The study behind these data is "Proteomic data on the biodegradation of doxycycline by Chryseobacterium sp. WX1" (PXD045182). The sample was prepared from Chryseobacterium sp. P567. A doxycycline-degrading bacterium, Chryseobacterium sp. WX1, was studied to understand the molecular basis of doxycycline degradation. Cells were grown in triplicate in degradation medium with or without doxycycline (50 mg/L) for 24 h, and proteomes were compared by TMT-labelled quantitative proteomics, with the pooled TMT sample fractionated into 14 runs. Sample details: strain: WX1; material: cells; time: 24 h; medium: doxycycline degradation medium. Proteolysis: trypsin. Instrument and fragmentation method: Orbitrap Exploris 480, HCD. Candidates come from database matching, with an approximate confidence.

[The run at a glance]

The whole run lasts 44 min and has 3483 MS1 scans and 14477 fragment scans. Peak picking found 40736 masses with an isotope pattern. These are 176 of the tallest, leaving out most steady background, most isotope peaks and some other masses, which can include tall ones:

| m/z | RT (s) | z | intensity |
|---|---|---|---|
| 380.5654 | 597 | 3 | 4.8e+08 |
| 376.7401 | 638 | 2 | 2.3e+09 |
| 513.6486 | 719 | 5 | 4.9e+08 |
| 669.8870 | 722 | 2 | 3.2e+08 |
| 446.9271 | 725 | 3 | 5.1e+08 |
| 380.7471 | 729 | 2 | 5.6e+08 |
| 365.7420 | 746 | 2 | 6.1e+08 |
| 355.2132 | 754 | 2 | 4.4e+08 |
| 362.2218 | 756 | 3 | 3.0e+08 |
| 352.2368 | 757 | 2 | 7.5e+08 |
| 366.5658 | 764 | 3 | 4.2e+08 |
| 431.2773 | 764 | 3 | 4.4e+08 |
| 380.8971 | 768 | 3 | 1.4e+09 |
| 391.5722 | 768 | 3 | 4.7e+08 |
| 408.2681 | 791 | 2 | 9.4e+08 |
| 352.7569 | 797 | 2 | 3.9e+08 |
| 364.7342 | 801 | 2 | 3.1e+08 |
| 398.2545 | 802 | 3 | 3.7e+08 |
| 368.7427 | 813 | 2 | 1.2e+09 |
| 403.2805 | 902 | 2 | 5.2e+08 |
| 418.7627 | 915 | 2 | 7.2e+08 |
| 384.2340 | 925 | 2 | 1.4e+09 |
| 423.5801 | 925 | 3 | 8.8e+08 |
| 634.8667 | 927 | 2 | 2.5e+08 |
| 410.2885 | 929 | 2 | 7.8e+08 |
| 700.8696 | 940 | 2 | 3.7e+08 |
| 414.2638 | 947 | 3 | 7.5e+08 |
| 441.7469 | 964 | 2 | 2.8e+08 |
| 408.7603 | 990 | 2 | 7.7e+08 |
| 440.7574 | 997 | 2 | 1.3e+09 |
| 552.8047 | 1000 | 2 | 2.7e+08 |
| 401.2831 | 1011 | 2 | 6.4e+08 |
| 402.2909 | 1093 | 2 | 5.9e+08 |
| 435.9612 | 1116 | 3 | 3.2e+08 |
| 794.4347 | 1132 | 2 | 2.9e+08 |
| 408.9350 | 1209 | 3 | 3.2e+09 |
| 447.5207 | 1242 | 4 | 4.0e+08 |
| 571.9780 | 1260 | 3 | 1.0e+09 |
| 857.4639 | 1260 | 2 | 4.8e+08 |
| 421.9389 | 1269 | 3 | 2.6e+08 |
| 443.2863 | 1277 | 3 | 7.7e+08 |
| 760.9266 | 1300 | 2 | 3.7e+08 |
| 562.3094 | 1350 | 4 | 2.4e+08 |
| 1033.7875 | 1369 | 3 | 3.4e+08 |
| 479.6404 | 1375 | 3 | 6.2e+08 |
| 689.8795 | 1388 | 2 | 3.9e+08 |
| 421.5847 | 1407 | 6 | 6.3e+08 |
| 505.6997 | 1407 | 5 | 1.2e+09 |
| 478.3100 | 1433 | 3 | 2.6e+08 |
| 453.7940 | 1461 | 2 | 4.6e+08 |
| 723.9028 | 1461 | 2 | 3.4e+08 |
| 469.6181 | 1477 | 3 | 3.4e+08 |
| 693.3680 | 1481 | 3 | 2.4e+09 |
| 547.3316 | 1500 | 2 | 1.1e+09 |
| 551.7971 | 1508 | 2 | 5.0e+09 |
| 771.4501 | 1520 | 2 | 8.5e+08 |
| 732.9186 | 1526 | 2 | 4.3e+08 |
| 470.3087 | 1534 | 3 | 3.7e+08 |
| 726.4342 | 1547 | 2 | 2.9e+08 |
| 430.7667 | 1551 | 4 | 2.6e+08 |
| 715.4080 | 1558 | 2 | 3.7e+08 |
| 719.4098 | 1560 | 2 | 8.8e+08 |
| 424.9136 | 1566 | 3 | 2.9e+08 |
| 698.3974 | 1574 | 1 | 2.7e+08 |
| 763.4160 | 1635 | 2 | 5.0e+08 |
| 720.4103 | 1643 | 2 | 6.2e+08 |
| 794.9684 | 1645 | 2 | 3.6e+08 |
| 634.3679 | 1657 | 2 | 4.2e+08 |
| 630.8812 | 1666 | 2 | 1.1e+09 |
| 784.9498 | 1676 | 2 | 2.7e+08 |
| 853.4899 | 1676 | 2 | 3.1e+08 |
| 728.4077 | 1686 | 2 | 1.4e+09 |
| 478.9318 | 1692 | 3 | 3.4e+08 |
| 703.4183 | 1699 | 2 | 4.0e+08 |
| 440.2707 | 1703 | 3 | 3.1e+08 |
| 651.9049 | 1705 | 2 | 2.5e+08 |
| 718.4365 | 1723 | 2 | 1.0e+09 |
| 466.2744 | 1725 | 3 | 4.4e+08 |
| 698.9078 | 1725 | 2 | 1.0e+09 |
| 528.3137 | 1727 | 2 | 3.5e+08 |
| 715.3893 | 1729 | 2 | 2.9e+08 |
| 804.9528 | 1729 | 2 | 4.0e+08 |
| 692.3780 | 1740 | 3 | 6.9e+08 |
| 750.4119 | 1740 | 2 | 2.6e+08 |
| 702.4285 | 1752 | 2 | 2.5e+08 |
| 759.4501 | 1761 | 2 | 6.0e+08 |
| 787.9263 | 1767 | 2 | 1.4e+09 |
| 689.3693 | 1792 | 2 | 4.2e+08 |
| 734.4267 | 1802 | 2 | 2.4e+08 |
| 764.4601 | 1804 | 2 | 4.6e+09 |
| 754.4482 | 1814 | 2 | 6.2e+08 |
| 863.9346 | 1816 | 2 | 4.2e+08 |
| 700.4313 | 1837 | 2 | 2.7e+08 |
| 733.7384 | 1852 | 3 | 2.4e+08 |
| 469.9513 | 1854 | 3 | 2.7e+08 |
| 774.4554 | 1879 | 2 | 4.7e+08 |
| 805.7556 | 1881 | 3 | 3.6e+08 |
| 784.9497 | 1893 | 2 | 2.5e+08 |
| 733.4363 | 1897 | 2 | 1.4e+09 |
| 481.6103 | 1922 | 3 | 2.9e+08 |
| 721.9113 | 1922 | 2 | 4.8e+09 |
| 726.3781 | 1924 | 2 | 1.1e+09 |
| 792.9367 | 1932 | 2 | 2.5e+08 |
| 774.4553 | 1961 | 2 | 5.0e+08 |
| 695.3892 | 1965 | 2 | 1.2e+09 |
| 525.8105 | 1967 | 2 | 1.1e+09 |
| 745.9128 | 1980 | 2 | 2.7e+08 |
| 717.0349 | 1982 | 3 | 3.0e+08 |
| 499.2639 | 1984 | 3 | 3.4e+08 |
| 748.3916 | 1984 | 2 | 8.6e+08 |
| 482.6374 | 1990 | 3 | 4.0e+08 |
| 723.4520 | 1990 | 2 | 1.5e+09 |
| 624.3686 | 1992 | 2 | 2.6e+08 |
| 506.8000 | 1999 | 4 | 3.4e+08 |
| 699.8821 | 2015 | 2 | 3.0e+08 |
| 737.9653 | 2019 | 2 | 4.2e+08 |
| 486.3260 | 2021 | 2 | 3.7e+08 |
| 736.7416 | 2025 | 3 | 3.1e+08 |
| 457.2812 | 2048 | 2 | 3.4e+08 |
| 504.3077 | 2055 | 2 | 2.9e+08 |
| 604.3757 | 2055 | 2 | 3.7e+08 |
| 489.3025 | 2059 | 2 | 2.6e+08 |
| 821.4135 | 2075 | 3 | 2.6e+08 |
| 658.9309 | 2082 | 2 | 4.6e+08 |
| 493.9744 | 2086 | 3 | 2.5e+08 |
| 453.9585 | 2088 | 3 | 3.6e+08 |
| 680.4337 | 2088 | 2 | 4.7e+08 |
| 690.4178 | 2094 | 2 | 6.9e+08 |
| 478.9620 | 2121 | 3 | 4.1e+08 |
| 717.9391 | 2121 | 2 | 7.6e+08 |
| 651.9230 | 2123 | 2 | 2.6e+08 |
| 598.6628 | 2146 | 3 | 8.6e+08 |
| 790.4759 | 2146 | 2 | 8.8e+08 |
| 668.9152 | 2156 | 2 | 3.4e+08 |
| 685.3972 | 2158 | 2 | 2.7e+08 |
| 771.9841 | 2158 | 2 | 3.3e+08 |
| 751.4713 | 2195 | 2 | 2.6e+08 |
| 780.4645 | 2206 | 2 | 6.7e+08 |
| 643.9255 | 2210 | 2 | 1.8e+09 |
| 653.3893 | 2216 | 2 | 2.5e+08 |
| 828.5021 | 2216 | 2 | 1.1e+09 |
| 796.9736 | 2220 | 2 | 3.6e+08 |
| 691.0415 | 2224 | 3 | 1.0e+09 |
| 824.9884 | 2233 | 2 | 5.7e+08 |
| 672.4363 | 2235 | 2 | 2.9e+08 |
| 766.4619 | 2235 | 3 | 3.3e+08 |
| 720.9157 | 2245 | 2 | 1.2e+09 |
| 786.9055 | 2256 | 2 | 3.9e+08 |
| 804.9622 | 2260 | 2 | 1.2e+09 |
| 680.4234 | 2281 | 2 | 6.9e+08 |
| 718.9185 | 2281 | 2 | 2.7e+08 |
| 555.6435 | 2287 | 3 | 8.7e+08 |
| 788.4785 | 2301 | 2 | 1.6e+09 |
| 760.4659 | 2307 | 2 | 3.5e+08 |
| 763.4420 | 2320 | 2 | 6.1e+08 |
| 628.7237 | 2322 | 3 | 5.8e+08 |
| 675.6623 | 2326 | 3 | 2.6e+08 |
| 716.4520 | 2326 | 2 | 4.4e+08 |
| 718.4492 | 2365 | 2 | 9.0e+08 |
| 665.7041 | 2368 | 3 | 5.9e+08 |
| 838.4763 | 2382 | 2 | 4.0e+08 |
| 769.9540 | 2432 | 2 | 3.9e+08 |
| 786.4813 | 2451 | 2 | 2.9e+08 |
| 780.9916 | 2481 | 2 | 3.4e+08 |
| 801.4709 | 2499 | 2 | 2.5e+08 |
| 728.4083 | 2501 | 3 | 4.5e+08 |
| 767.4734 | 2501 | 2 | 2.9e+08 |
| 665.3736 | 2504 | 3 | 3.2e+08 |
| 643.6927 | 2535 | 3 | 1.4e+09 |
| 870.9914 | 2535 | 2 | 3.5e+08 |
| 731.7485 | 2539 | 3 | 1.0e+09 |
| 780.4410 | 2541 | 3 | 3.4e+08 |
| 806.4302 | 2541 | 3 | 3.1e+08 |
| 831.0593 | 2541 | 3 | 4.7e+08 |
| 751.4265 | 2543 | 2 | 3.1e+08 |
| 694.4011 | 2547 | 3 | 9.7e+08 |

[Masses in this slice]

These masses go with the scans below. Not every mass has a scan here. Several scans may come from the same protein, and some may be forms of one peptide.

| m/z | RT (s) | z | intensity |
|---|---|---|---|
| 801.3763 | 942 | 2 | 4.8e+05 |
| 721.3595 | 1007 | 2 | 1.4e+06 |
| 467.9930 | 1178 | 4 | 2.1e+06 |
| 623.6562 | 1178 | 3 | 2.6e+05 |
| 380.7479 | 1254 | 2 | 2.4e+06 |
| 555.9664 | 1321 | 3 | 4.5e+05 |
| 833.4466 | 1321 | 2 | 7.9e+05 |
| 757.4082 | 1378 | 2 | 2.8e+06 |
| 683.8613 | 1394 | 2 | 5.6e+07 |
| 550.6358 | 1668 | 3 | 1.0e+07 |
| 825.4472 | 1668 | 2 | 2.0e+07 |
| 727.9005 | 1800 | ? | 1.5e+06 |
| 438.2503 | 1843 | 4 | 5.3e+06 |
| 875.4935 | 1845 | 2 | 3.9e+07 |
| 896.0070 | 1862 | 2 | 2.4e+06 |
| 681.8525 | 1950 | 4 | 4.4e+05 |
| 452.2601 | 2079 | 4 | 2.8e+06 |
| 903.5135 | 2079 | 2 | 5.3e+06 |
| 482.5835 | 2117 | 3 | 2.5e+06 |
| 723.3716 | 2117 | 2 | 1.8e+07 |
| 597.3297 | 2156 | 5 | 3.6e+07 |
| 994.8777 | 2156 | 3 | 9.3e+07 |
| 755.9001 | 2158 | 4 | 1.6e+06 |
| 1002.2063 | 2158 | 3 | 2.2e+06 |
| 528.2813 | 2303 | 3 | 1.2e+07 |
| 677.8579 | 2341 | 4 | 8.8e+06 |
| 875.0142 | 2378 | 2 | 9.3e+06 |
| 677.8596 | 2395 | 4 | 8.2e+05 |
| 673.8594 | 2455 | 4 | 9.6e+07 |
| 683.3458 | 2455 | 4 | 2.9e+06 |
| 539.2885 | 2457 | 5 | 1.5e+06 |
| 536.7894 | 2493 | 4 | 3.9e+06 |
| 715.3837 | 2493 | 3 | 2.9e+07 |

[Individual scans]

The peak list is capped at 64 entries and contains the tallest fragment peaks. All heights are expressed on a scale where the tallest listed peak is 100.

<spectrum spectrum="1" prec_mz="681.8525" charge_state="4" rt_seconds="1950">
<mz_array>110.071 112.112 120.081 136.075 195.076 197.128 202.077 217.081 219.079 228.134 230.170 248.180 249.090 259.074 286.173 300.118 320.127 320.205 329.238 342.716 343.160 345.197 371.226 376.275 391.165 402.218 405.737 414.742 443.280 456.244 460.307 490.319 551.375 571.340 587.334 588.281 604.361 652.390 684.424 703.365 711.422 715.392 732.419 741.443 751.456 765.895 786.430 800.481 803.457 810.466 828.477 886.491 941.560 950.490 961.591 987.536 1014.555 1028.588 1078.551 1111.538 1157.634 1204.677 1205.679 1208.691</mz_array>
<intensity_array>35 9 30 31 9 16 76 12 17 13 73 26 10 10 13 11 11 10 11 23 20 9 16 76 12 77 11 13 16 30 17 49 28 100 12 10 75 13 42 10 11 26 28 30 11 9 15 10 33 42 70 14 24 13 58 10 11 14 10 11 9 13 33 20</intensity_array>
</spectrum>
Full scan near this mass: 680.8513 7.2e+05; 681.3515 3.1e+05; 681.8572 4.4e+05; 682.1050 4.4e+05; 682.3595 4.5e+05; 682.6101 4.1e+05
First choice: [TMT6plex]-VNQIGSLSETM[Oxidation]AAVQM[Oxidation]AQNNK[TMT6plex] (confidence 0.90)
Identified fragments: 217.081 int. SE; 219.079 int. M[Oxidation]A; 228.134 int. VQ; 230.170 intact tag; 249.090 int. TM[Oxidation]; 320.127 int. TM[Oxidation]A; 329.238 b1; 371.226 int. IGSL; 376.275 y1; 391.165 int. TM[Oxidation]AA; 443.280 b2; 490.319 y2; 571.340 b3; 587.334 y3-NH3; 604.361 y3; 684.424 b4; 715.392 y4-NH3; 732.419 y4; 741.443 b5; 786.430 y5-NH3; 800.481 a6; 803.457 y5; 810.466 b6-H2O; 828.477 b6; 886.491 y6-CH4SO; 941.560 b7; 950.490 y6; 1014.555 y7-CH4SO; 1028.588 b8; 1078.551 y7; 1157.634 b9

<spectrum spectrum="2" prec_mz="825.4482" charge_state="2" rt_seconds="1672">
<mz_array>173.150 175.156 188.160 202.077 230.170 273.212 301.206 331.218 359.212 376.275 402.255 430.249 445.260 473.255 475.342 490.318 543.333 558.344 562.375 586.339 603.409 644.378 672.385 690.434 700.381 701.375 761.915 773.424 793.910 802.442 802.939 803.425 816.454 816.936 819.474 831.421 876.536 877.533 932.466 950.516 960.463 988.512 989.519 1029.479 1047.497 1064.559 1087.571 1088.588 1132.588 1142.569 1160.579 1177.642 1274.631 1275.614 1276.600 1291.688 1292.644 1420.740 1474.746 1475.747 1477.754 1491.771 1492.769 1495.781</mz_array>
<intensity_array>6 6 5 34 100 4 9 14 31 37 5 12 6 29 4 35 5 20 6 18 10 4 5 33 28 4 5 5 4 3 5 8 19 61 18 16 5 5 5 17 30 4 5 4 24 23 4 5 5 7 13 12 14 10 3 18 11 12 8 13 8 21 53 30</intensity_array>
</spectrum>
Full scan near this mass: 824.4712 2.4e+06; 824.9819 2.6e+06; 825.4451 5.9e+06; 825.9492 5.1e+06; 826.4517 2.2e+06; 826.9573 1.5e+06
First choice: [TMT6plex]-ENLNMESINK[TMT6plex] (confidence 0.99)
Identified fragments: 230.170 intact tag; 331.218 a1; 359.212 b1; 376.275 y1; 445.260 a2; 473.255 b2; 490.318 y2; 558.344 a3; 586.339 b3; 672.385 a4; 690.434 y4; 700.381 b4; 802.442 y5-NH3; 803.425 a5; 816.936 parent-NH3++; 819.474 y5; 831.421 b5; 932.466 a6; 950.516 y6; 960.463 b6; 1029.479 b7-H2O; 1047.497 b7; 1064.559 y7; 1132.588 a8; 1142.569 b8-H2O; 1160.579 b8; 1177.642 y8; 1274.631 b9; 1291.688 y9
Further peaks fit a co-eluting peptide: [TMT6plex]-AELTESGAVSVK[TMT6plex]/2 at m/z 824.98, with 430.249 b2; 475.342 y2; 543.333 b3; 562.375 y3; 644.378 b4; 773.424 b5; 876.536 y7; 988.512 b8

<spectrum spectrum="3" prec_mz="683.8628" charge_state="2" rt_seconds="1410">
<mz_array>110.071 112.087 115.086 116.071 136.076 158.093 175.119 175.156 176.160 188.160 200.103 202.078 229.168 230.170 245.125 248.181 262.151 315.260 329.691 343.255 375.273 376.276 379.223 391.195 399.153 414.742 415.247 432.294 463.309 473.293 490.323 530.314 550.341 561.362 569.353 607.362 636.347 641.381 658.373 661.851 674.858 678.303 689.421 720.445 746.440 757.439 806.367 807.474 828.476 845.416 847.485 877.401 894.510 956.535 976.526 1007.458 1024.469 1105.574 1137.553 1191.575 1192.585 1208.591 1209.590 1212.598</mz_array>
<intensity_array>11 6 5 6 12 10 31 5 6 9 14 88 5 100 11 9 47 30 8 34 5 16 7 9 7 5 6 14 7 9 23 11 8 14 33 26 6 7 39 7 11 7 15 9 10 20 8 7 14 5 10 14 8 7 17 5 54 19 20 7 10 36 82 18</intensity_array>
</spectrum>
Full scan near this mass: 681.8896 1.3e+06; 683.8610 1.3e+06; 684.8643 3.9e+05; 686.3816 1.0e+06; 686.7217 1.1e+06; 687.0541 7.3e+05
First choice: [TMT6plex]-IFAQGTEESR (confidence 0.99)
Identified fragments: 112.087 Imm-R-NH3; 158.093 y1-NH3; 175.119 y1; 230.170 intact tag; 245.125 y2-NH3; 262.151 y2; 315.260 a1; 343.255 b1; 391.195 y3; 490.323 b2; 561.362 b3; 674.858 parent-H2O++; 678.303 y6; 689.421 b4; 746.440 b5; 806.367 y7; 847.485 b6; 877.401 y8; 976.526 b7; 1024.469 y9; 1105.574 b8

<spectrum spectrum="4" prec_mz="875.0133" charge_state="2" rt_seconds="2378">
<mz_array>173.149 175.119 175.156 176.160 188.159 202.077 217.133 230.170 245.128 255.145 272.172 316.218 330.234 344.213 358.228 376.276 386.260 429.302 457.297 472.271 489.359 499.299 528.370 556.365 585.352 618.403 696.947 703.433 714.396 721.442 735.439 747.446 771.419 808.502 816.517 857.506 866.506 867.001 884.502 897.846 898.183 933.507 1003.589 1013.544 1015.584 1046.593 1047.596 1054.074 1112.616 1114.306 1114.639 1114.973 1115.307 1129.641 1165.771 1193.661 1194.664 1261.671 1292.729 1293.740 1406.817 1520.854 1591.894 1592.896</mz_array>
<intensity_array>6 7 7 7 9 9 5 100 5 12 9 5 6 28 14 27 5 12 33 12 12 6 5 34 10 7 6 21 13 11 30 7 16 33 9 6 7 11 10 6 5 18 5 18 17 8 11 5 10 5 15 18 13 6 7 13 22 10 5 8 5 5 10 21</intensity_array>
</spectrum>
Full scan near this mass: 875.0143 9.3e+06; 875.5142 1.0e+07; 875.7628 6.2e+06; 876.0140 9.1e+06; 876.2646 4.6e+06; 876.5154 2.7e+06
First choice: [TMT6plex]-NLVFLGEEEIK[TMT6plex] (confidence 0.99)
Identified fragments: 230.170 intact tag; 316.218 a1; 344.213 b1; 376.276 y1; 429.302 a2; 457.297 b2; 489.359 y2; 528.370 a3; 556.365 b3; 618.403 y3; 703.433 b4; 747.446 y4; 816.517 b5; 866.506 parent-NH3++; 867.001 parent-NH3++ 13C; 933.507 y6; 1046.593 y7; 1193.661 y8; 1292.729 y9

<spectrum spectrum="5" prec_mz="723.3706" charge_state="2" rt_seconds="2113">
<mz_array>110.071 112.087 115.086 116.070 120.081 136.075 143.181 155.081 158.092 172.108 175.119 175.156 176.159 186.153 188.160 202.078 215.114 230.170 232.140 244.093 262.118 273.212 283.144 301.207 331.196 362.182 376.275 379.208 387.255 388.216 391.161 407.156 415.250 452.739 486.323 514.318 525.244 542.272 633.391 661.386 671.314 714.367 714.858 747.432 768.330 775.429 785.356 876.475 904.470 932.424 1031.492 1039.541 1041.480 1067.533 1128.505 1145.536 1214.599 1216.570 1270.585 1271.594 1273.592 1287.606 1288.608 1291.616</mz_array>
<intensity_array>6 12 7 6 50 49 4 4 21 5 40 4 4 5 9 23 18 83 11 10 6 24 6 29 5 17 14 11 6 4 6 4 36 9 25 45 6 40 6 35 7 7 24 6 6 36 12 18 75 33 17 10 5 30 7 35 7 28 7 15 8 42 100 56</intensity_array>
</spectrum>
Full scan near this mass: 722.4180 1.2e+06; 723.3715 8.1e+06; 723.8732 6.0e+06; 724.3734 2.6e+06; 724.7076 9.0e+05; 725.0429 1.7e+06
First choice: [TMT6plex]-ANVFNEYFGR (confidence 0.99)
Identified fragments: 112.087 Imm-R-NH3; 120.081 Imm-F; 136.075 Imm-Y; 158.092 y1-NH3; 175.119 y1; 215.114 y2-NH3; 230.170 intact tag; 232.140 y2; 244.093 int. NE; 262.118 int. FN; 273.212 a1; 301.207 b1; 362.182 y3-NH3; 379.208 y3; 387.255 a2; 391.161 int. FNE; 407.156 int. NEY; 415.250 b2; 486.323 a3; 514.318 b3; 525.244 y4-NH3; 542.272 y4; 633.391 a4; 661.386 b4; 671.314 y5; 714.367 parent-H2O++; 714.858 parent-NH3++; 747.432 a5; 768.330 y6-NH3; 775.429 b5; 785.356 y6; 876.475 a6; 904.470 b6; 932.424 y7; 1031.492 y8; 1039.541 a7; 1067.533 b7; 1128.505 y9-NH3; 1145.536 y9; 1214.599 b8

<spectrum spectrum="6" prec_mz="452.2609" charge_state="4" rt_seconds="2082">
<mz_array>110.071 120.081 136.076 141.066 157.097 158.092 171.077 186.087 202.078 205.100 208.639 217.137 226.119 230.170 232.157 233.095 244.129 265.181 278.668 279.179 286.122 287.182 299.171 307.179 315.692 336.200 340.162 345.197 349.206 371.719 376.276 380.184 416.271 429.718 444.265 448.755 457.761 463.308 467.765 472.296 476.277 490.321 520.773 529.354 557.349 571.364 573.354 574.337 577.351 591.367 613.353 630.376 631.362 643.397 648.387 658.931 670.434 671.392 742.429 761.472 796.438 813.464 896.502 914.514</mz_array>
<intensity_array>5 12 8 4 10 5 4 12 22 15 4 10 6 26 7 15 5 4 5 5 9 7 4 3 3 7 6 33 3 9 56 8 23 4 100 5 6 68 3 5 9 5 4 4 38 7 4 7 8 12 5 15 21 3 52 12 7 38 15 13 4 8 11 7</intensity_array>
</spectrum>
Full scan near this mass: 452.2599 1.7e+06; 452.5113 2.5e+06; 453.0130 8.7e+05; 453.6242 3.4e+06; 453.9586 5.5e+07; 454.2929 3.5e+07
First choice: [TMT6plex]-DVINAATMIGQSK[TMT6plex] (confidence 0.99)
Identified fragments: 158.092 int. NA-CO; 186.087 int. NA; 205.100 int. TM-CO; 226.119 int. AAT-H2O; 230.170 intact tag; 232.157 y2++; 233.095 int. TM; 244.129 int. AAT; 287.182 y3-H2O++; 299.171 int. INA; 315.692 y4-H2O++; 345.197 b1; 376.276 y1; 416.271 a2; 444.265 b2; 463.308 y2; 529.354 a3; 557.349 b3; 573.354 y3-H2O; 574.337 y3-NH3; 591.367 y3; 630.376 y4-H2O; 631.362 y4-NH3; 643.397 a4; 648.387 y4; 671.392 b4; 742.429 b5; 761.472 y5; 796.438 b6-NH3; 813.464 b6; 896.502 b7-H2O; 914.514 b7

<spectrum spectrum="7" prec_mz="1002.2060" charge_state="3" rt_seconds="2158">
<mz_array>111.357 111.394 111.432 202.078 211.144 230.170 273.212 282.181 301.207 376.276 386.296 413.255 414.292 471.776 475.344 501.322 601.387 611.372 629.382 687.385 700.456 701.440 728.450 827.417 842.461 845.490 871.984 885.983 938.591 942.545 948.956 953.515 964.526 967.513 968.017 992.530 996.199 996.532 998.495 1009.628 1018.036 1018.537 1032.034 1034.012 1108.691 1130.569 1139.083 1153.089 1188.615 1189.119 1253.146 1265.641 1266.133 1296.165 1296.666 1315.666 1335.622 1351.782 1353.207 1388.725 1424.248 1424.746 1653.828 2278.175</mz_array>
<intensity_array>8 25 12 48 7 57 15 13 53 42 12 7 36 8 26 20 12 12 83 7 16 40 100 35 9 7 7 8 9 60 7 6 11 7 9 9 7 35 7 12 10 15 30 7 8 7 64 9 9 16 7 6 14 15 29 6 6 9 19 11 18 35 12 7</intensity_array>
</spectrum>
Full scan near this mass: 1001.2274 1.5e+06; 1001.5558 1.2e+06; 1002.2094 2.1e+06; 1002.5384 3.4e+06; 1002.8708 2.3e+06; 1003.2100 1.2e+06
First choice: not identified

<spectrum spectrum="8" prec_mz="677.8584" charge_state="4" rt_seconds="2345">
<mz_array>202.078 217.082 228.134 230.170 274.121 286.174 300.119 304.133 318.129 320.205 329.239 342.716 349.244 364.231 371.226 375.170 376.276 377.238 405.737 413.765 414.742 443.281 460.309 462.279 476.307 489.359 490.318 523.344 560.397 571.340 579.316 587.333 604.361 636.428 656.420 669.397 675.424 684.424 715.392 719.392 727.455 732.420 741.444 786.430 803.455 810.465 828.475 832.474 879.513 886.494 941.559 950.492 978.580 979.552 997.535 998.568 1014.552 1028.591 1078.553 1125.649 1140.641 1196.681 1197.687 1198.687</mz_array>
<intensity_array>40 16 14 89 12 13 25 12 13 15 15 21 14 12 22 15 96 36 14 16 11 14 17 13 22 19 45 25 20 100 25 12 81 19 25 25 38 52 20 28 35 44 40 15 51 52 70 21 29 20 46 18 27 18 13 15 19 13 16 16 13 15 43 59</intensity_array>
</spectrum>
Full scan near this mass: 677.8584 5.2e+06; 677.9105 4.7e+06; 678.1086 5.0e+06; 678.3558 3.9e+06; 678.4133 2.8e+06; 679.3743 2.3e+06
Against scan 1, the neutral mass is about 15.98 Da lighter. Recurring here: that scan's b8, y1, y2, y3, y4, y5, y6 and y7.
First choice: [TMT6plex]-VNQIGSLSETMAAVQM[Oxidation]AQNNK[TMT6plex] (confidence 0.95)
Identified fragments: 217.082 int. SE; 228.134 int. VQ; 230.170 intact tag; 274.121 int. MAA; 300.119 int. SET-H2O; 304.133 int. TMA; 318.129 int. SET; 329.239 b1; 371.226 int. IGSL; 375.170 int. VQM[Oxidation]; 376.276 y1; 443.281 b2; 490.318 y2; 571.340 b3; 587.333 y3-NH3; 604.361 y3; 684.424 b4; 715.392 y4-NH3; 732.420 y4; 741.444 b5; 786.430 y5-NH3; 803.455 y5; 810.465 b6-H2O; 828.475 b6; 886.494 y6-CH4SO; 941.559 b7; 950.492 y6; 1014.552 y7-CH4SO; 1028.591 b8; 1078.553 y7

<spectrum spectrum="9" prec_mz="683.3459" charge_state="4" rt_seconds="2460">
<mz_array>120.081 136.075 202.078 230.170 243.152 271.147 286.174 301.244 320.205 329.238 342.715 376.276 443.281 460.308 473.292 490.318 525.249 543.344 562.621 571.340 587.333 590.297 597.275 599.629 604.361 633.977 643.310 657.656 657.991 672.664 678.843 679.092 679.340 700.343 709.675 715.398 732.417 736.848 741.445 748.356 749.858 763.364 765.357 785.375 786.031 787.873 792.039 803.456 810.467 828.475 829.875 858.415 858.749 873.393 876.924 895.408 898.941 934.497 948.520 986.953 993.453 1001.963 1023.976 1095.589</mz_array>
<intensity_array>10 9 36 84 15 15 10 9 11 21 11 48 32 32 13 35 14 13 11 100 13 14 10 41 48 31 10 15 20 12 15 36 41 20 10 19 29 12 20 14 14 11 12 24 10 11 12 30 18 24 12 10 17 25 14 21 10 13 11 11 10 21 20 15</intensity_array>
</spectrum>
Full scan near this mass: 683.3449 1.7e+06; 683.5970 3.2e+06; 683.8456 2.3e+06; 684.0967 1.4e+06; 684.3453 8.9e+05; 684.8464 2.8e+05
Relative to scan 1, the neutral mass is about 5.97 Da heavier. Shared peaks include scan 1's b3, b5, b6, y1, y2, y3, y4 and y5.
First choice: [TMT6plex]-VNQIGSLSETMAAVQMAQNNK[TMT6plex], carrying a calcium ion in place of two protons (+37.947 Da) at an undetermined site (confidence 0.90)
Identified fragments: 230.170 intact tag; 301.244 a1; 329.238 b1; 376.276 y1; 443.281 b2; 473.292 y2-NH3; 490.318 y2; 543.344 a3; 571.340 b3; 587.333 y3-NH3; 604.361 y3; 678.843 parent-H2O++++; 679.092 parent-NH3++++; 679.340 parent-NH3++++ 13C; 715.398 y4-NH3; 732.417 y4; 741.445 b5; 803.456 y5; 810.467 b6-H2O; 828.475 b6; 895.408 y14++; 934.497 y6; 986.953 y16-NH3++; 1023.976 y17++

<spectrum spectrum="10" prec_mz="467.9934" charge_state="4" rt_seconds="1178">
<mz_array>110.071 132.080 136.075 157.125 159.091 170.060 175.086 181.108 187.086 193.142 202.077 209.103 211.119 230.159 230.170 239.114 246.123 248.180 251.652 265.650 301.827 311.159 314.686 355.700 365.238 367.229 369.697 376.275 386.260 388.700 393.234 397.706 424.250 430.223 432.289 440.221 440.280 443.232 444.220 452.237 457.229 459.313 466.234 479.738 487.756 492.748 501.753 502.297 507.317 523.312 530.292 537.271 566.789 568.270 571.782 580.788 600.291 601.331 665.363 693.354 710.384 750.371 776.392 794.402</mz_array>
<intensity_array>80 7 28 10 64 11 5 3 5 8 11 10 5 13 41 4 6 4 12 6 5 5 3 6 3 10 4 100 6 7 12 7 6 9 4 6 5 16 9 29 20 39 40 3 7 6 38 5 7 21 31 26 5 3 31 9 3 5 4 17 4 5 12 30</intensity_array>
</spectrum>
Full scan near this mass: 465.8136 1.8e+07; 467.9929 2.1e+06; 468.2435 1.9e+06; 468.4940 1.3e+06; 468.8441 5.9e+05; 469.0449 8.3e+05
First choice: [TMT6plex]-YHYTHAASWM[Oxidation]K[TMT6plex] (confidence 0.98)
Identified fragments: 110.071 Imm-H; 136.075 Imm-Y; 159.091 Imm-W; 181.108 int. HA-CO; 209.103 int. HA; 211.119 int. TH-CO; 230.170 intact tag; 239.114 int. TH; 265.650 b2++; 311.159 b5+++; 365.238 a1; 376.275 y1; 388.700 b4-H2O++; 393.234 b1; 397.706 b4++; 457.229 b5-H2O++; 459.313 y2-CH4SO; 466.234 b5++; 492.748 b6-H2O++; 501.753 b6++; 502.297 a2; 523.312 y2; 530.292 b2; 537.271 b7++; 571.782 b8-H2O++; 580.788 b8++; 665.363 a3; 693.354 b3; 776.392 b4-H2O; 794.402 b4

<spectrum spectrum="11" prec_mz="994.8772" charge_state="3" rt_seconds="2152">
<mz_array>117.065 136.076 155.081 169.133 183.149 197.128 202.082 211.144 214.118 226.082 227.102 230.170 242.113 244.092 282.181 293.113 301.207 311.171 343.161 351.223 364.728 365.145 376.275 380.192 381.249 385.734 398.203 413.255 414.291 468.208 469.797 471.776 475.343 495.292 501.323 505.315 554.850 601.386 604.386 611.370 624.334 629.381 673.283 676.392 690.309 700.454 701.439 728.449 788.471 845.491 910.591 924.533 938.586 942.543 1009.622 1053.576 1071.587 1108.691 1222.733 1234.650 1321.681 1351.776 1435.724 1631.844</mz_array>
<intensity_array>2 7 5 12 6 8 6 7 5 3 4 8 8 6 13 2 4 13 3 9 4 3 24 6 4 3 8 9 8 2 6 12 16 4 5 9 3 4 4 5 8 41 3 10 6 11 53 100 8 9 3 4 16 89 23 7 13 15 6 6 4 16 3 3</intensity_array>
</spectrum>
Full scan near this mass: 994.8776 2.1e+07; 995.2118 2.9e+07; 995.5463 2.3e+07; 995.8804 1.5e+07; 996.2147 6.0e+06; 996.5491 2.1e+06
First choice: [TMT6plex]-AISQVPLAVNEPVNSYEPGSPEVK[TMT6plex] (confidence 0.99)
Identified fragments: 136.076 Imm-Y; 155.081 int. PG; 169.133 int. VP-CO; 183.149 int. PL-CO; 197.128 int. VP; 202.082 int. NS; 211.144 int. PL; 214.118 int. VN; 226.082 int. NE-H2O; 227.102 int. EP; 230.170 intact tag; 242.113 int. PGS; 244.092 int. NE; 282.181 int. PLA; 293.113 int. YE; 301.207 b1; 311.171 int. PVN; 343.161 int. VNE; 351.223 y4++; 365.145 int. NSY; 376.275 y1; 381.249 int. VPLA; 385.734 y5-H2O++; 398.203 int. PVNS; 414.291 b2; 468.208 int. PGSPE; 471.776 y7++; 475.343 y2; 495.292 int. PLAVN; 501.323 b3; 601.386 a4; 604.386 y3; 611.370 b4-H2O; 624.334 int. PLAVNE; 629.381 b4; 690.309 int. PVNSYE; 700.454 a5; 701.439 y4; 728.449 b5; 788.471 y5; 845.491 y6; 910.591 a7; 924.533 y7-H2O; 938.586 b7; 942.543 y7; 1009.622 b8; 1053.576 y8-H2O; 1071.587 y8; 1108.691 b9; 1222.733 b10; 1234.650 y9; 1321.681 y10; 1351.776 b11; 1435.724 y11; 1631.844 y13

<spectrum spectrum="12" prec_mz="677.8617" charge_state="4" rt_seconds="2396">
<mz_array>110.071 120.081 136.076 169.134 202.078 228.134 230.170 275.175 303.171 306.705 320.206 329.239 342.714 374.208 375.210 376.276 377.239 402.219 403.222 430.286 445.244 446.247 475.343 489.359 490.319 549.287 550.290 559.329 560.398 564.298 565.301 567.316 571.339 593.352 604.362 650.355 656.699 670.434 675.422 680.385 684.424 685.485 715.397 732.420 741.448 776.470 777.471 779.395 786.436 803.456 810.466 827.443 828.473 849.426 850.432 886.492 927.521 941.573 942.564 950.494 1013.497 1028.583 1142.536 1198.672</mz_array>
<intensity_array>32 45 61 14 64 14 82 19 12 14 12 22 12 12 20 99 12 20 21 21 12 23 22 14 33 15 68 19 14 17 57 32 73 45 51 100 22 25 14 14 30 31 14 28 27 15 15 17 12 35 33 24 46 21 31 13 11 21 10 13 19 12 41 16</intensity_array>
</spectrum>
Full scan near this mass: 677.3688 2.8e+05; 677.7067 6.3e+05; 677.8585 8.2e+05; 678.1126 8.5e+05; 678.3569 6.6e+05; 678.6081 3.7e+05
The same precursor as scan 8. Recurring here: that scan's b5, b6, y1, y2, y3, y4, y5 and y6.
First choice: [TMT6plex]-VNQIGSLSETMAAVQM[Oxidation]AQNNK[TMT6plex] (confidence 0.85) / [TMT6plex]-VNQIGSLSETM[Oxidation]AAVQMAQNNK[TMT6plex] (confidence 0.05)
The site of the modification is ambiguous.
Identified fragments for the first candidate: 230.170 intact tag; 329.239 b1; 376.276 y1; 490.319 y2; 571.339 b3; 604.362 y3; 684.424 b4; 715.397 y4-NH3; 732.420 y4; 741.448 b5; 786.436 y5-NH3; 803.456 y5; 810.466 b6-H2O; 828.473 b6; 886.492 y6-CH4SO; 950.494 y6

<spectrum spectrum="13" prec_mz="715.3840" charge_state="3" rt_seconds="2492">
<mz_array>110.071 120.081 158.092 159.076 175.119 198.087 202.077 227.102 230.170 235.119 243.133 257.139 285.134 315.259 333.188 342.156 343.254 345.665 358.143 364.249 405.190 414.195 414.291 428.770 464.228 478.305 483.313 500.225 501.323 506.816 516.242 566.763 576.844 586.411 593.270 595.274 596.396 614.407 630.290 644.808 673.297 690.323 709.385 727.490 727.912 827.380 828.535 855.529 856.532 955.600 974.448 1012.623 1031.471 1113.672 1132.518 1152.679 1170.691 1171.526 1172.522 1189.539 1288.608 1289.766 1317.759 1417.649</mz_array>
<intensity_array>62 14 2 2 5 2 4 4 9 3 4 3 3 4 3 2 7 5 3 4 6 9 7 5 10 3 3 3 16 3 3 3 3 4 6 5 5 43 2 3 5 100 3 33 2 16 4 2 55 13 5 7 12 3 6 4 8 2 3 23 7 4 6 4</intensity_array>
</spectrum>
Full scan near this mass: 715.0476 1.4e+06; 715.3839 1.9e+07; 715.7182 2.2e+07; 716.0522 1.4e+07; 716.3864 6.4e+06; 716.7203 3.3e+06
First choice: [TMT6plex]-IASLLEVGTGFHPEMTGR (confidence 0.99)
Identified fragments: 110.071 Imm-H; 120.081 Imm-F; 158.092 y1-NH3; 159.076 int. AS; 175.119 y1; 227.102 int. PE; 230.170 intact tag; 235.119 int. HP; 243.133 int. LE; 257.139 int. FH-CO; 285.134 int. FH; 315.259 a1; 333.188 y3; 342.156 int. GFH; 343.254 b1; 345.665 y6++; 358.143 int. PEM; 405.190 y7-H2O++; 414.195 y7++; 414.291 b2; 464.228 y4; 483.313 b3-H2O; 501.323 b3; 516.242 y9++; 566.763 y10++; 586.411 a4; 593.270 y5; 595.274 y11++; 596.396 b4-H2O; 614.407 b4; 644.808 y12++; 673.297 y6-NH3; 690.323 y6; 709.385 parent-H2O+++; 727.490 b5; 727.912 b12++; 827.380 y7; 828.535 a6; 856.532 b6; 955.600 b7; 974.448 y8; 1012.623 b8; 1031.471 y9; 1113.672 b9; 1132.518 y10; 1152.679 b10-H2O; 1170.691 b10; 1171.526 y11-H2O; 1172.522 y11-NH3; 1189.539 y11; 1288.608 y12; 1289.766 a11; 1317.759 b11; 1417.649 y13

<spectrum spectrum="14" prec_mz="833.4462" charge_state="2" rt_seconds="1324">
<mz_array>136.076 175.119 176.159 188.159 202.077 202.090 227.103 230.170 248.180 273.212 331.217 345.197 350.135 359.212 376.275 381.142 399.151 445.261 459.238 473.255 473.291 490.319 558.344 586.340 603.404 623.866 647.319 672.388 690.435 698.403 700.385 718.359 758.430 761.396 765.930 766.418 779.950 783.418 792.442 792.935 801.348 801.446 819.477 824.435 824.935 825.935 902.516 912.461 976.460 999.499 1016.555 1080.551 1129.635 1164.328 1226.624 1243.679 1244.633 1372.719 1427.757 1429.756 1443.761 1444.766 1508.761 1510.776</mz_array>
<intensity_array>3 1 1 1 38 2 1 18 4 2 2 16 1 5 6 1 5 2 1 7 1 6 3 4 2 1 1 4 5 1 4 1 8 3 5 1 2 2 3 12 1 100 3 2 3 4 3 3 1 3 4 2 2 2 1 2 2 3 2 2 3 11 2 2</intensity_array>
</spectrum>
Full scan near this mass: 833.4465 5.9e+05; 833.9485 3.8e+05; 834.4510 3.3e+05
Relative to scan 2, this peptide measures about 16.00 Da heavier. Shared peaks include scan 2's b1, b2, b3, b4, y1, y2, y4 and y5. Shifted by that mass: scan 2's b6 to 976.460, y7 to 1080.551.
First choice: [TMT6plex]-ENLNM[Oxidation]ESINK[TMT6plex] (confidence 0.99)
Identified fragments: 230.170 intact tag; 331.217 a1; 359.212 b1; 376.275 y1; 445.261 a2; 473.255 b2; 473.291 y2-NH3; 490.319 y2; 558.344 a3; 586.340 b3; 603.404 y3; 672.388 a4; 690.435 y4; 700.385 b4; 783.418 b5-CH4SO; 801.446 parent-CH4SO++; 819.477 y5; 824.435 parent-H2O++; 824.935 parent-NH3++; 902.516 y6-CH4SO; 912.461 b6-CH4SO; 976.460 b6; 999.499 b7-CH4SO; 1016.555 y7-CH4SO; 1080.551 y7; 1129.635 y8-CH4SO; 1226.624 b9-CH4SO; 1243.679 y9-CH4SO

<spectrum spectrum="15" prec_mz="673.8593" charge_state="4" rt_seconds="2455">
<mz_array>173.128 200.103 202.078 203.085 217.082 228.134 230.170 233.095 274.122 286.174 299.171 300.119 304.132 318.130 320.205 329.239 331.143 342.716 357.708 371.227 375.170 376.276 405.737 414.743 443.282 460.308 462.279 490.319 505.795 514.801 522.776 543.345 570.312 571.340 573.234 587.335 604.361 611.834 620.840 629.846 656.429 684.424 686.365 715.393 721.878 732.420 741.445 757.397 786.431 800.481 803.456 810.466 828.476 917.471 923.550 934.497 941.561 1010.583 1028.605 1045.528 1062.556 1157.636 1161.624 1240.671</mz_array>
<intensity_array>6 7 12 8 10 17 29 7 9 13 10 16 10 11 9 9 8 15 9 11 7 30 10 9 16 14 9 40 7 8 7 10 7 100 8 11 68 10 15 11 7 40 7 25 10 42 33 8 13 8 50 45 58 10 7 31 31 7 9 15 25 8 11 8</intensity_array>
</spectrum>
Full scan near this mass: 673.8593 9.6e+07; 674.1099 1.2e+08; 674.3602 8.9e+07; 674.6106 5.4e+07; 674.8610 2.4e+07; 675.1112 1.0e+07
Compared with scan 8, the neutral mass is about 16.00 Da lighter. Recurring here: scan 8's b5, b6, b7, y1, y2, y3, y4 and y5. Moved by the same mass: scan 8's y6 to 934.497, y7 to 1062.556.
First choice: [TMT6plex]-VNQIGSLSETMAAVQMAQNNK[TMT6plex] (confidence 0.99)
Identified fragments: 200.103 int. AQ; 203.085 int. MA; 217.082 int. SE; 228.134 int. VQ; 230.170 intact tag; 233.095 int. TM; 274.122 int. MAA; 299.171 int. QIG; 300.119 int. SET-H2O; 304.132 int. TMA; 318.130 int. SET; 329.239 b1; 331.143 int. QMA; 371.227 int. IGSL; 375.170 int. TMAA; 376.276 y1; 443.282 b2; 490.319 y2; 543.345 a3; 571.340 b3; 587.335 y3-NH3; 604.361 y3; 656.429 a4; 684.424 b4; 715.393 y4-NH3; 732.420 y4; 741.445 b5; 786.431 y5-NH3; 800.481 a6; 803.456 y5; 810.466 b6-H2O; 828.476 b6; 917.471 y6-NH3; 923.550 b7-H2O; 934.497 y6; 941.561 b7; 1010.583 b8-H2O; 1045.528 y7-NH3; 1062.556 y7; 1157.636 b9; 1161.624 y8; 1240.671 b10-H2O

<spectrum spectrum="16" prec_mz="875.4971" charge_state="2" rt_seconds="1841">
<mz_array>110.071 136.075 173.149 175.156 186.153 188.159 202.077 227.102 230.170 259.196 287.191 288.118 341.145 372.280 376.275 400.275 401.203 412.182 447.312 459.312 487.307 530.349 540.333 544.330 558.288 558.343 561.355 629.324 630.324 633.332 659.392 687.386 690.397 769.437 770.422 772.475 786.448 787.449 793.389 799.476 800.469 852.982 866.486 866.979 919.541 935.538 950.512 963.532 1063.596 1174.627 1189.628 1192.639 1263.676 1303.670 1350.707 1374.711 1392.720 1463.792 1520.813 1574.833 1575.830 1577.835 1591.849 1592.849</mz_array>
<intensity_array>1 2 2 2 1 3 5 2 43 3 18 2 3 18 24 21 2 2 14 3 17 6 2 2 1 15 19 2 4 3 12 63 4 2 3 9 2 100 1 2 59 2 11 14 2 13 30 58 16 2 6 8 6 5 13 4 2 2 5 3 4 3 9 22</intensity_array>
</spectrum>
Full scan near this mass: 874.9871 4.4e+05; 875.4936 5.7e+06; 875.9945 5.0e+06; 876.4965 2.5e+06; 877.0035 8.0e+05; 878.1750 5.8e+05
First choice: [TMT6plex]-GISAELYPENAK[TMT6plex] (confidence 0.99)
Identified fragments: 136.075 Imm-Y; 227.102 int. PE; 230.170 intact tag; 259.196 a1; 287.191 b1; 288.118 int. SAE; 341.145 int. PEN; 372.280 a2; 376.275 y1; 400.275 b2; 401.203 int. ISAE; 412.182 int. PENA; 447.312 y2; 459.312 a3; 487.307 b3; 530.349 a4; 540.333 b4-H2O; 544.330 y3-NH3; 558.343 b4; 561.355 y3; 659.392 a5; 687.386 b5; 690.397 y4; 769.437 y5-H2O; 770.422 y5-NH3; 772.475 a6; 787.449 y5; 800.469 b6; 866.486 parent-H2O++; 866.979 parent-NH3++; 935.538 a7; 950.512 y6; 963.532 b7; 1063.596 y7; 1174.627 y8-H2O; 1189.628 b9; 1192.639 y8; 1263.676 y9; 1303.670 b10; 1350.707 y10; 1374.711 b11; 1463.792 y11

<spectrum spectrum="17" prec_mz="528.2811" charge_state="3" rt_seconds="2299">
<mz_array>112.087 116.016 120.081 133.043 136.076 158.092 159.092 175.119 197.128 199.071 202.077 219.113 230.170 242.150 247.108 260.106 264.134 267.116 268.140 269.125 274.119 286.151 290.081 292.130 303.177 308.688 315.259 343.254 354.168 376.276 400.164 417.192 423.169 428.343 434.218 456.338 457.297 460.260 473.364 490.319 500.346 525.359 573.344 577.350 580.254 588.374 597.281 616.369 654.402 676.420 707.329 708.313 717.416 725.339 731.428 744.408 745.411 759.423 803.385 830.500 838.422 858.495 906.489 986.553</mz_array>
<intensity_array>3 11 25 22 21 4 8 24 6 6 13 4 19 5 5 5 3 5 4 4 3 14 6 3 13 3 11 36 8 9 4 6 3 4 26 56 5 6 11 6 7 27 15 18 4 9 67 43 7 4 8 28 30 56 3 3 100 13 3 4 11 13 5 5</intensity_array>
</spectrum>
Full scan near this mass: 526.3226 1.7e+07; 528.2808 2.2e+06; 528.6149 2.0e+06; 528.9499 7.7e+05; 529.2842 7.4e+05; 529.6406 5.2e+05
First choice: [TMT6plex]-ILC[Carbamidomethyl]ELQYMQR (confidence 0.99)
Identified fragments: 112.087 Imm-R-NH3; 133.043 Imm-C(cam); 136.076 Imm-Y; 158.092 y1-NH3; 175.119 y1; 230.170 intact tag; 242.150 int. LQ; 260.106 int. MQ; 264.134 int. QY-CO; 286.151 y2-NH3; 290.081 int. C[Carbamidomethyl]E; 292.130 int. QY; 303.177 y2; 315.259 a1; 343.254 b1; 417.192 y3-NH3; 423.169 int. QYM; 428.343 a2; 434.218 y3; 456.338 b2; 580.254 y4-NH3; 588.374 a3; 597.281 y4; 616.369 b3; 708.313 y5-NH3; 717.416 a4; 725.339 y5; 745.411 b4; 830.500 a5; 838.422 y6; 858.495 b5; 986.553 b6

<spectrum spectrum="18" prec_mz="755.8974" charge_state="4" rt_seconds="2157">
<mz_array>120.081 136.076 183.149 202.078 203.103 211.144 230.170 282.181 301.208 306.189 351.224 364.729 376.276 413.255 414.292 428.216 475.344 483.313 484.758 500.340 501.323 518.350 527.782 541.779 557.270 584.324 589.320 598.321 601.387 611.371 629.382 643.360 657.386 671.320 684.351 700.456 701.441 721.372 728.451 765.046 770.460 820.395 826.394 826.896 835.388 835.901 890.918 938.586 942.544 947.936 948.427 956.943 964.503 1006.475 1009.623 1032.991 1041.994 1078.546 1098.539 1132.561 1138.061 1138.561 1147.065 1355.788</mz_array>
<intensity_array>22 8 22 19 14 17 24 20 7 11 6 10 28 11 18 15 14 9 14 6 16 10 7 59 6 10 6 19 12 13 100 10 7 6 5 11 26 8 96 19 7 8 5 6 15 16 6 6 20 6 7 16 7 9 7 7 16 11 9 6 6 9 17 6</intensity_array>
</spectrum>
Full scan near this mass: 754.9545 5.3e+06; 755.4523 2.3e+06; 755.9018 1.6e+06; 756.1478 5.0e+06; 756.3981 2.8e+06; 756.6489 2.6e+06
Relative to scan 11, the neutral mass is about 37.95 Da heavier. Recurring here: scan 11's b5, b7, b8, y1, y2, y4, y4++ and y7.
First choice: [TMT6plex]-AISQVPLAVNEPVNSYEPGSPEVK[TMT6plex] with a calcium ion in place of two protons (+37.947 Da); the site is not settled (confidence 0.90)
Identified fragments: 136.076 Imm-Y; 183.149 int. PL-CO; 211.144 int. PL; 230.170 intact tag; 282.181 int. PLA; 301.208 b1; 351.224 y4++; 376.276 y1; 414.292 b2; 475.344 y2; 483.313 b3-H2O; 501.323 b3; 601.387 a4; 611.371 b4-H2O; 629.382 b4; 671.320 y10-H2O++; 700.456 a5; 701.441 y4; 728.451 b5; 770.460 y5-H2O; 826.394 y13-H2O++; 826.896 y13-H2O++ 13C; 890.918 y14-H2O++; 938.586 b7; 942.544 y7; 947.936 y15-H2O++; 948.427 y15-NH3++; 956.943 y15++; 1006.475 y16++; 1009.623 b8; 1032.991 y17-H2O++; 1041.994 y17++; 1098.539 y18++; 1138.061 y19-H2O++; 1138.561 y19-NH3++; 1147.065 y19++

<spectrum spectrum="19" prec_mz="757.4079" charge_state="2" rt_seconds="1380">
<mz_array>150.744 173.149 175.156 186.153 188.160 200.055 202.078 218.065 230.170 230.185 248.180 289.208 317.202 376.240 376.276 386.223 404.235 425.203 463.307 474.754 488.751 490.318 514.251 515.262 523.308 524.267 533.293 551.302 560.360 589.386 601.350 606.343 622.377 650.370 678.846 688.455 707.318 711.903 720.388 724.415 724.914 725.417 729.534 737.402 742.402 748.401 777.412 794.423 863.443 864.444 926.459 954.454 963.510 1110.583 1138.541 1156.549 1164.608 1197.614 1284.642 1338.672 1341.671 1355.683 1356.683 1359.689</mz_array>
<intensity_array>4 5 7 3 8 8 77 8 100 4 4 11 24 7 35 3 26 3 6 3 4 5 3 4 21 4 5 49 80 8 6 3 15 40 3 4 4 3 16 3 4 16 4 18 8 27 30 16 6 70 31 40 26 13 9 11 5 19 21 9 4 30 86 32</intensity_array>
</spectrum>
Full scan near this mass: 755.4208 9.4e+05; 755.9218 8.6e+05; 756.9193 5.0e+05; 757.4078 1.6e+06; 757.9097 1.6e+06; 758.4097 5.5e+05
First choice: [TMT6plex]-SSFVSGC[Carbamidomethyl]PSK[TMT6plex] (confidence 0.99)
Identified fragments: 230.170 intact tag; 289.208 a1; 317.202 b1; 376.240 a2; 376.276 y1; 386.223 b2-H2O; 404.235 b2; 463.307 y2; 523.308 a3; 533.293 b3-H2O; 551.302 b3; 560.360 y3; 622.377 a4; 650.370 b4; 720.388 y4; 737.402 b5; 748.401 parent-H2O++; 777.412 y5; 794.423 b6; 864.444 y6; 926.459 a7; 954.454 b7; 963.510 y7; 1110.583 y8; 1138.541 b9; 1197.614 y9

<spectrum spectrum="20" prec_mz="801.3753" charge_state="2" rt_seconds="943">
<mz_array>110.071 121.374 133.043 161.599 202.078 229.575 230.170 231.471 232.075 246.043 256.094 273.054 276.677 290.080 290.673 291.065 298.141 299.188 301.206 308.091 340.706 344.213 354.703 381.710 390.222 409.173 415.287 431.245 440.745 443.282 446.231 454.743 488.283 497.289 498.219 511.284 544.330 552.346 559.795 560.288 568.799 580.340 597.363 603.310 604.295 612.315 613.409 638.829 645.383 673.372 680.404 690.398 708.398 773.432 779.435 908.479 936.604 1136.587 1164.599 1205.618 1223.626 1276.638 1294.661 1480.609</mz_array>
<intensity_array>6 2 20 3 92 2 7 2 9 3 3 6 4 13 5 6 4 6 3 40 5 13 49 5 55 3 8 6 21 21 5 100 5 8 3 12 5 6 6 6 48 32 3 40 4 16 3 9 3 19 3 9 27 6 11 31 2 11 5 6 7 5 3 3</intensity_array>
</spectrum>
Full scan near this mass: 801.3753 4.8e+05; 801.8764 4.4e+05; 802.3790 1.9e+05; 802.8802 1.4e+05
First choice: [TMT6plex]-NVHQAEIDSAC[Carbamidomethyl]E (confidence 0.99)
Identified fragments: 110.071 Imm-H; 133.043 Imm-C(cam); 230.170 intact tag; 232.075 int. AC[Carbamidomethyl]; 290.080 y2-H2O; 308.091 y2; 344.213 b1; 415.287 a2; 443.282 b2; 446.231 b6-NH3++; 454.743 b6++; 511.284 b7++; 552.346 a3; 559.795 b8-H2O++; 560.288 b8-NH3++; 568.799 b8++; 580.340 b3; 603.310 b9-H2O++; 612.315 b9++; 638.829 b10-H2O++; 680.404 a4; 708.398 b4; 779.435 b5; 908.479 b6; 1136.587 b8; 1205.618 b9-H2O; 1223.626 b9; 1276.638 b10-H2O; 1294.661 b10

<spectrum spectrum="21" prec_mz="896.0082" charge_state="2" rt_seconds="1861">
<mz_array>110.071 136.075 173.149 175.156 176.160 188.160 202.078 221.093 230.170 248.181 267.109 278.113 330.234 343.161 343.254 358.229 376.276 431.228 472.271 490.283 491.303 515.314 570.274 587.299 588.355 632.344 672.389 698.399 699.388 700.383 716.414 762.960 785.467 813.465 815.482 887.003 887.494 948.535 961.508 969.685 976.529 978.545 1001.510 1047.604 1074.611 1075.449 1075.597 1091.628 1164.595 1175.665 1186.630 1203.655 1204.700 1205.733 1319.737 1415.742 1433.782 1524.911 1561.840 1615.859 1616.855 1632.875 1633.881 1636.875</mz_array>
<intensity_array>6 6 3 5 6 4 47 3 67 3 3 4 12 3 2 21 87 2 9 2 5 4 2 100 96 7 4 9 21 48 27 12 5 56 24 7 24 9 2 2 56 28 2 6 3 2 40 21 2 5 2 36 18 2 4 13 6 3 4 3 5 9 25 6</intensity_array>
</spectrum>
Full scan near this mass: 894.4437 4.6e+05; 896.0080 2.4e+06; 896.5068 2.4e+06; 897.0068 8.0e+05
First choice: [TMT6plex]-QNDILYVQPDK[TMT6plex] (confidence 0.99)
Identified fragments: 136.075 Imm-Y; 230.170 intact tag; 330.234 a1; 343.161 int. NDI; 358.229 b1; 376.276 y1; 472.271 b2; 491.303 y2; 570.274 b3-NH3; 587.299 b3; 588.355 y3; 672.389 a4; 698.399 y4-H2O; 699.388 y4-NH3; 700.383 b4; 716.414 y4; 785.467 a5; 813.465 b5; 815.482 y5; 887.003 parent-H2O++; 887.494 parent-NH3++; 948.535 a6; 976.529 b6; 978.545 y6; 1047.604 a7; 1074.611 y7-NH3; 1075.597 b7; 1091.628 y7; 1175.665 a8; 1186.630 b8-NH3; 1203.655 b8; 1319.737 y9; 1415.742 b10; 1433.782 y10

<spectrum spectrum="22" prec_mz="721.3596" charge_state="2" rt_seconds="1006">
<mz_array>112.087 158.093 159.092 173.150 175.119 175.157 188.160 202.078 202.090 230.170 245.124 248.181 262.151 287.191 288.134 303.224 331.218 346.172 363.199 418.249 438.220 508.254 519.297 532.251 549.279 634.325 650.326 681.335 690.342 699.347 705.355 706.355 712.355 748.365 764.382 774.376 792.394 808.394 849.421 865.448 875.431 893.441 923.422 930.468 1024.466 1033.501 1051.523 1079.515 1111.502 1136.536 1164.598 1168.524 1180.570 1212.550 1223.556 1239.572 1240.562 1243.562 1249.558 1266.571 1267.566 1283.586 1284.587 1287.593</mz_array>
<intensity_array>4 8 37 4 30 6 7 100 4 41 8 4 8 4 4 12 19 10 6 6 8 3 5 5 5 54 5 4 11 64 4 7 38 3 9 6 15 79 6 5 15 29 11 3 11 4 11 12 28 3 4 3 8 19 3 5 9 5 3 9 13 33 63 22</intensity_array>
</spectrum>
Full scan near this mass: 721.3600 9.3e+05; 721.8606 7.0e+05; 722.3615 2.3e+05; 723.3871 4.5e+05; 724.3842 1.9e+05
First choice: [TMT6plex]-TSTDGTTWTSR (confidence 0.99)
Identified fragments: 112.087 Imm-R-NH3; 158.093 y1-NH3; 159.092 Imm-W; 175.119 y1; 230.170 intact tag; 245.124 y2-NH3; 262.151 y2; 288.134 int. TW; 303.224 a1; 331.218 b1; 346.172 y3-NH3; 363.199 y3; 418.249 b2; 519.297 b3; 532.251 y4-NH3; 549.279 y4; 634.325 b4; 650.326 y5; 712.355 parent-H2O++; 774.376 b6-H2O; 792.394 b6; 808.394 y7; 865.448 a7; 875.431 b7-H2O; 893.441 b7; 923.422 y8; 1024.466 y9; 1051.523 a8; 1079.515 b8; 1111.502 y10; 1180.570 b9

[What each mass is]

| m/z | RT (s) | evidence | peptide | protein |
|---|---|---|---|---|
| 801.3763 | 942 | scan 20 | [TMT6plex]-NVHQAEIDSAC[Carbamidomethyl]E | pruA |
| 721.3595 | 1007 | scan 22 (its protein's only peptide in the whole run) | [TMT6plex]-TSTDGTTWTSR | T9SS type A sorting domain-containing protein (A0A411DKB0) (rests on one peptide) |
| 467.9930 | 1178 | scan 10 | [TMT6plex]-YHYTHAASWM[Oxidation]K[TMT6plex] | paaI |
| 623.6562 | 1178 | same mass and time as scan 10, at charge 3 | [TMT6plex]-YHYTHAASWM[Oxidation]K[TMT6plex] | paaI |
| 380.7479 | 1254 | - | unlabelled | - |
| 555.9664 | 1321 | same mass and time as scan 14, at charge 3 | [TMT6plex]-ENLNM[Oxidation]ESINK[TMT6plex] | Peptidase M16 (A0A0N0IWD5) |
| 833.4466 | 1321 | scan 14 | [TMT6plex]-ENLNM[Oxidation]ESINK[TMT6plex] | Peptidase M16 (A0A0N0IWD5) |
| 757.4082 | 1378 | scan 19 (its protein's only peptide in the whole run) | [TMT6plex]-SSFVSGC[Carbamidomethyl]PSK[TMT6plex] | Crp/Fnr family transcriptional regulator (A0A411DIR4) (rests on one peptide) |
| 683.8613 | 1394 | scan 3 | [TMT6plex]-IFAQGTEESR | a variant or close relative of paaI |
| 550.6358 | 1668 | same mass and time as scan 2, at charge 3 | [TMT6plex]-ENLNMESINK[TMT6plex] | Peptidase M16 (A0A0N0IWD5) |
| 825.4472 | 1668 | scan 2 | [TMT6plex]-ENLNMESINK[TMT6plex] | Peptidase M16 (A0A0N0IWD5) |
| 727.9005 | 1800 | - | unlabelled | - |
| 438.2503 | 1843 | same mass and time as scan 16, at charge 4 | [TMT6plex]-GISAELYPENAK[TMT6plex] | Histidine--tRNA ligase (A0A411DQF3) |
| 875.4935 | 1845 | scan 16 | [TMT6plex]-GISAELYPENAK[TMT6plex] | Histidine--tRNA ligase (A0A411DQF3) |
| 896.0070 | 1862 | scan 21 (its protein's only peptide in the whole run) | [TMT6plex]-QNDILYVQPDK[TMT6plex] | Polysaccharide export protein (A0A411DQV3) (rests on one peptide) |
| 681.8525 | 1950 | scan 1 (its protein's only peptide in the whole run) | [TMT6plex]-VNQIGSLSETM[Oxidation]AAVQM[Oxidation]AQNNK[TMT6plex] | eno (rests on one peptide) |
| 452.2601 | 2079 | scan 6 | [TMT6plex]-DVINAATMIGQSK[TMT6plex] | pruA |
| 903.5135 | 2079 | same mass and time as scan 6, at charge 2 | [TMT6plex]-DVINAATMIGQSK[TMT6plex] | pruA |
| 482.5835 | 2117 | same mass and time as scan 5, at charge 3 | [TMT6plex]-ANVFNEYFGR | Peptidase M16 (A0A0N0IWD5) |
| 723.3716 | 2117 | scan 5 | [TMT6plex]-ANVFNEYFGR | Peptidase M16 (A0A0N0IWD5) |
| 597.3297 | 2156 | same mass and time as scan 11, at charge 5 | [TMT6plex]-AISQVPLAVNEPVNSYEPGSPEVK[TMT6plex] | pruA |
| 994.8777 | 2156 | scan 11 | [TMT6plex]-AISQVPLAVNEPVNSYEPGSPEVK[TMT6plex] | pruA |
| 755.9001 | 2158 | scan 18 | [TMT6plex]-AISQVPLAVNEPVNSYEPGSPEVK[TMT6plex] and a calcium ion in place of two protons (+37.947 Da), position not fixed by the fragments | pruA |
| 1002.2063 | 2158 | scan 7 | unlabelled | - |
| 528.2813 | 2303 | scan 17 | [TMT6plex]-ILC[Carbamidomethyl]ELQYMQR | paaI |
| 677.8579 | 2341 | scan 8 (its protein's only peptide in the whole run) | [TMT6plex]-VNQIGSLSETMAAVQM[Oxidation]AQNNK[TMT6plex] | eno (rests on one peptide) |
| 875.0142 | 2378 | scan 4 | [TMT6plex]-NLVFLGEEEIK[TMT6plex] | Histidine--tRNA ligase (A0A411DQF3) |
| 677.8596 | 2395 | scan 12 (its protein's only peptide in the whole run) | [TMT6plex]-VNQIGSLSETMAAVQM[Oxidation]AQNNK[TMT6plex] (site uncertain) | eno (rests on one peptide) |
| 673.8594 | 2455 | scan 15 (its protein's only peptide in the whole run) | [TMT6plex]-VNQIGSLSETMAAVQMAQNNK[TMT6plex] | eno (rests on one peptide) |
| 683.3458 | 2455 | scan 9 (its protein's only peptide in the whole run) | [TMT6plex]-VNQIGSLSETMAAVQMAQNNK[TMT6plex] + a calcium ion in place of two protons (+37.947 Da) (site open) | eno (rests on one peptide) |
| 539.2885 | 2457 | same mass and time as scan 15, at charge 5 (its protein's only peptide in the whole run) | [TMT6plex]-VNQIGSLSETMAAVQMAQNNK[TMT6plex] | eno (rests on one peptide) |
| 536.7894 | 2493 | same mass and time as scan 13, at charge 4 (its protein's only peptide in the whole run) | [TMT6plex]-IASLLEVGTGFHPEMTGR | ATP-binding cassette domain-containing protein (A0A411DR81) (rests on one peptide) |
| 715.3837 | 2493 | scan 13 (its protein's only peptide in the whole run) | [TMT6plex]-IASLLEVGTGFHPEMTGR | ATP-binding cassette domain-containing protein (A0A411DR81) (rests on one peptide) |

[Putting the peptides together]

- Scans 2, 5 and 14: 2 peptides of Peptidase M16 (AOB46_09135, A0A0N0IWD5, Chryseobacterium indologenes). These scans cover residues 794-803 and 946-955 of its 970 residues.
- Scans 3, 10 and 17: 3 peptides of Phenylacetate-CoA oxygenase subunit PaaI (paaI, A0A411DSI0, Chryseobacterium indologenes) or of its close relatives.
- Scans 4 and 16: 2 peptides of Histidine--tRNA ligase (EU348_15920, A0A411DQF3, Chryseobacterium indologenes). These scans cover residues 350-361 and 376-386 of its 411 residues.
- Scans 6, 11, 18 and 20: 3 peptides of L-glutamate gamma-semialdehyde dehydrogenase (pruA, A0A1Z3W2Z1, Chryseobacterium indologenes). These scans cover residues 4-27 and 120-144 of its 541 residues.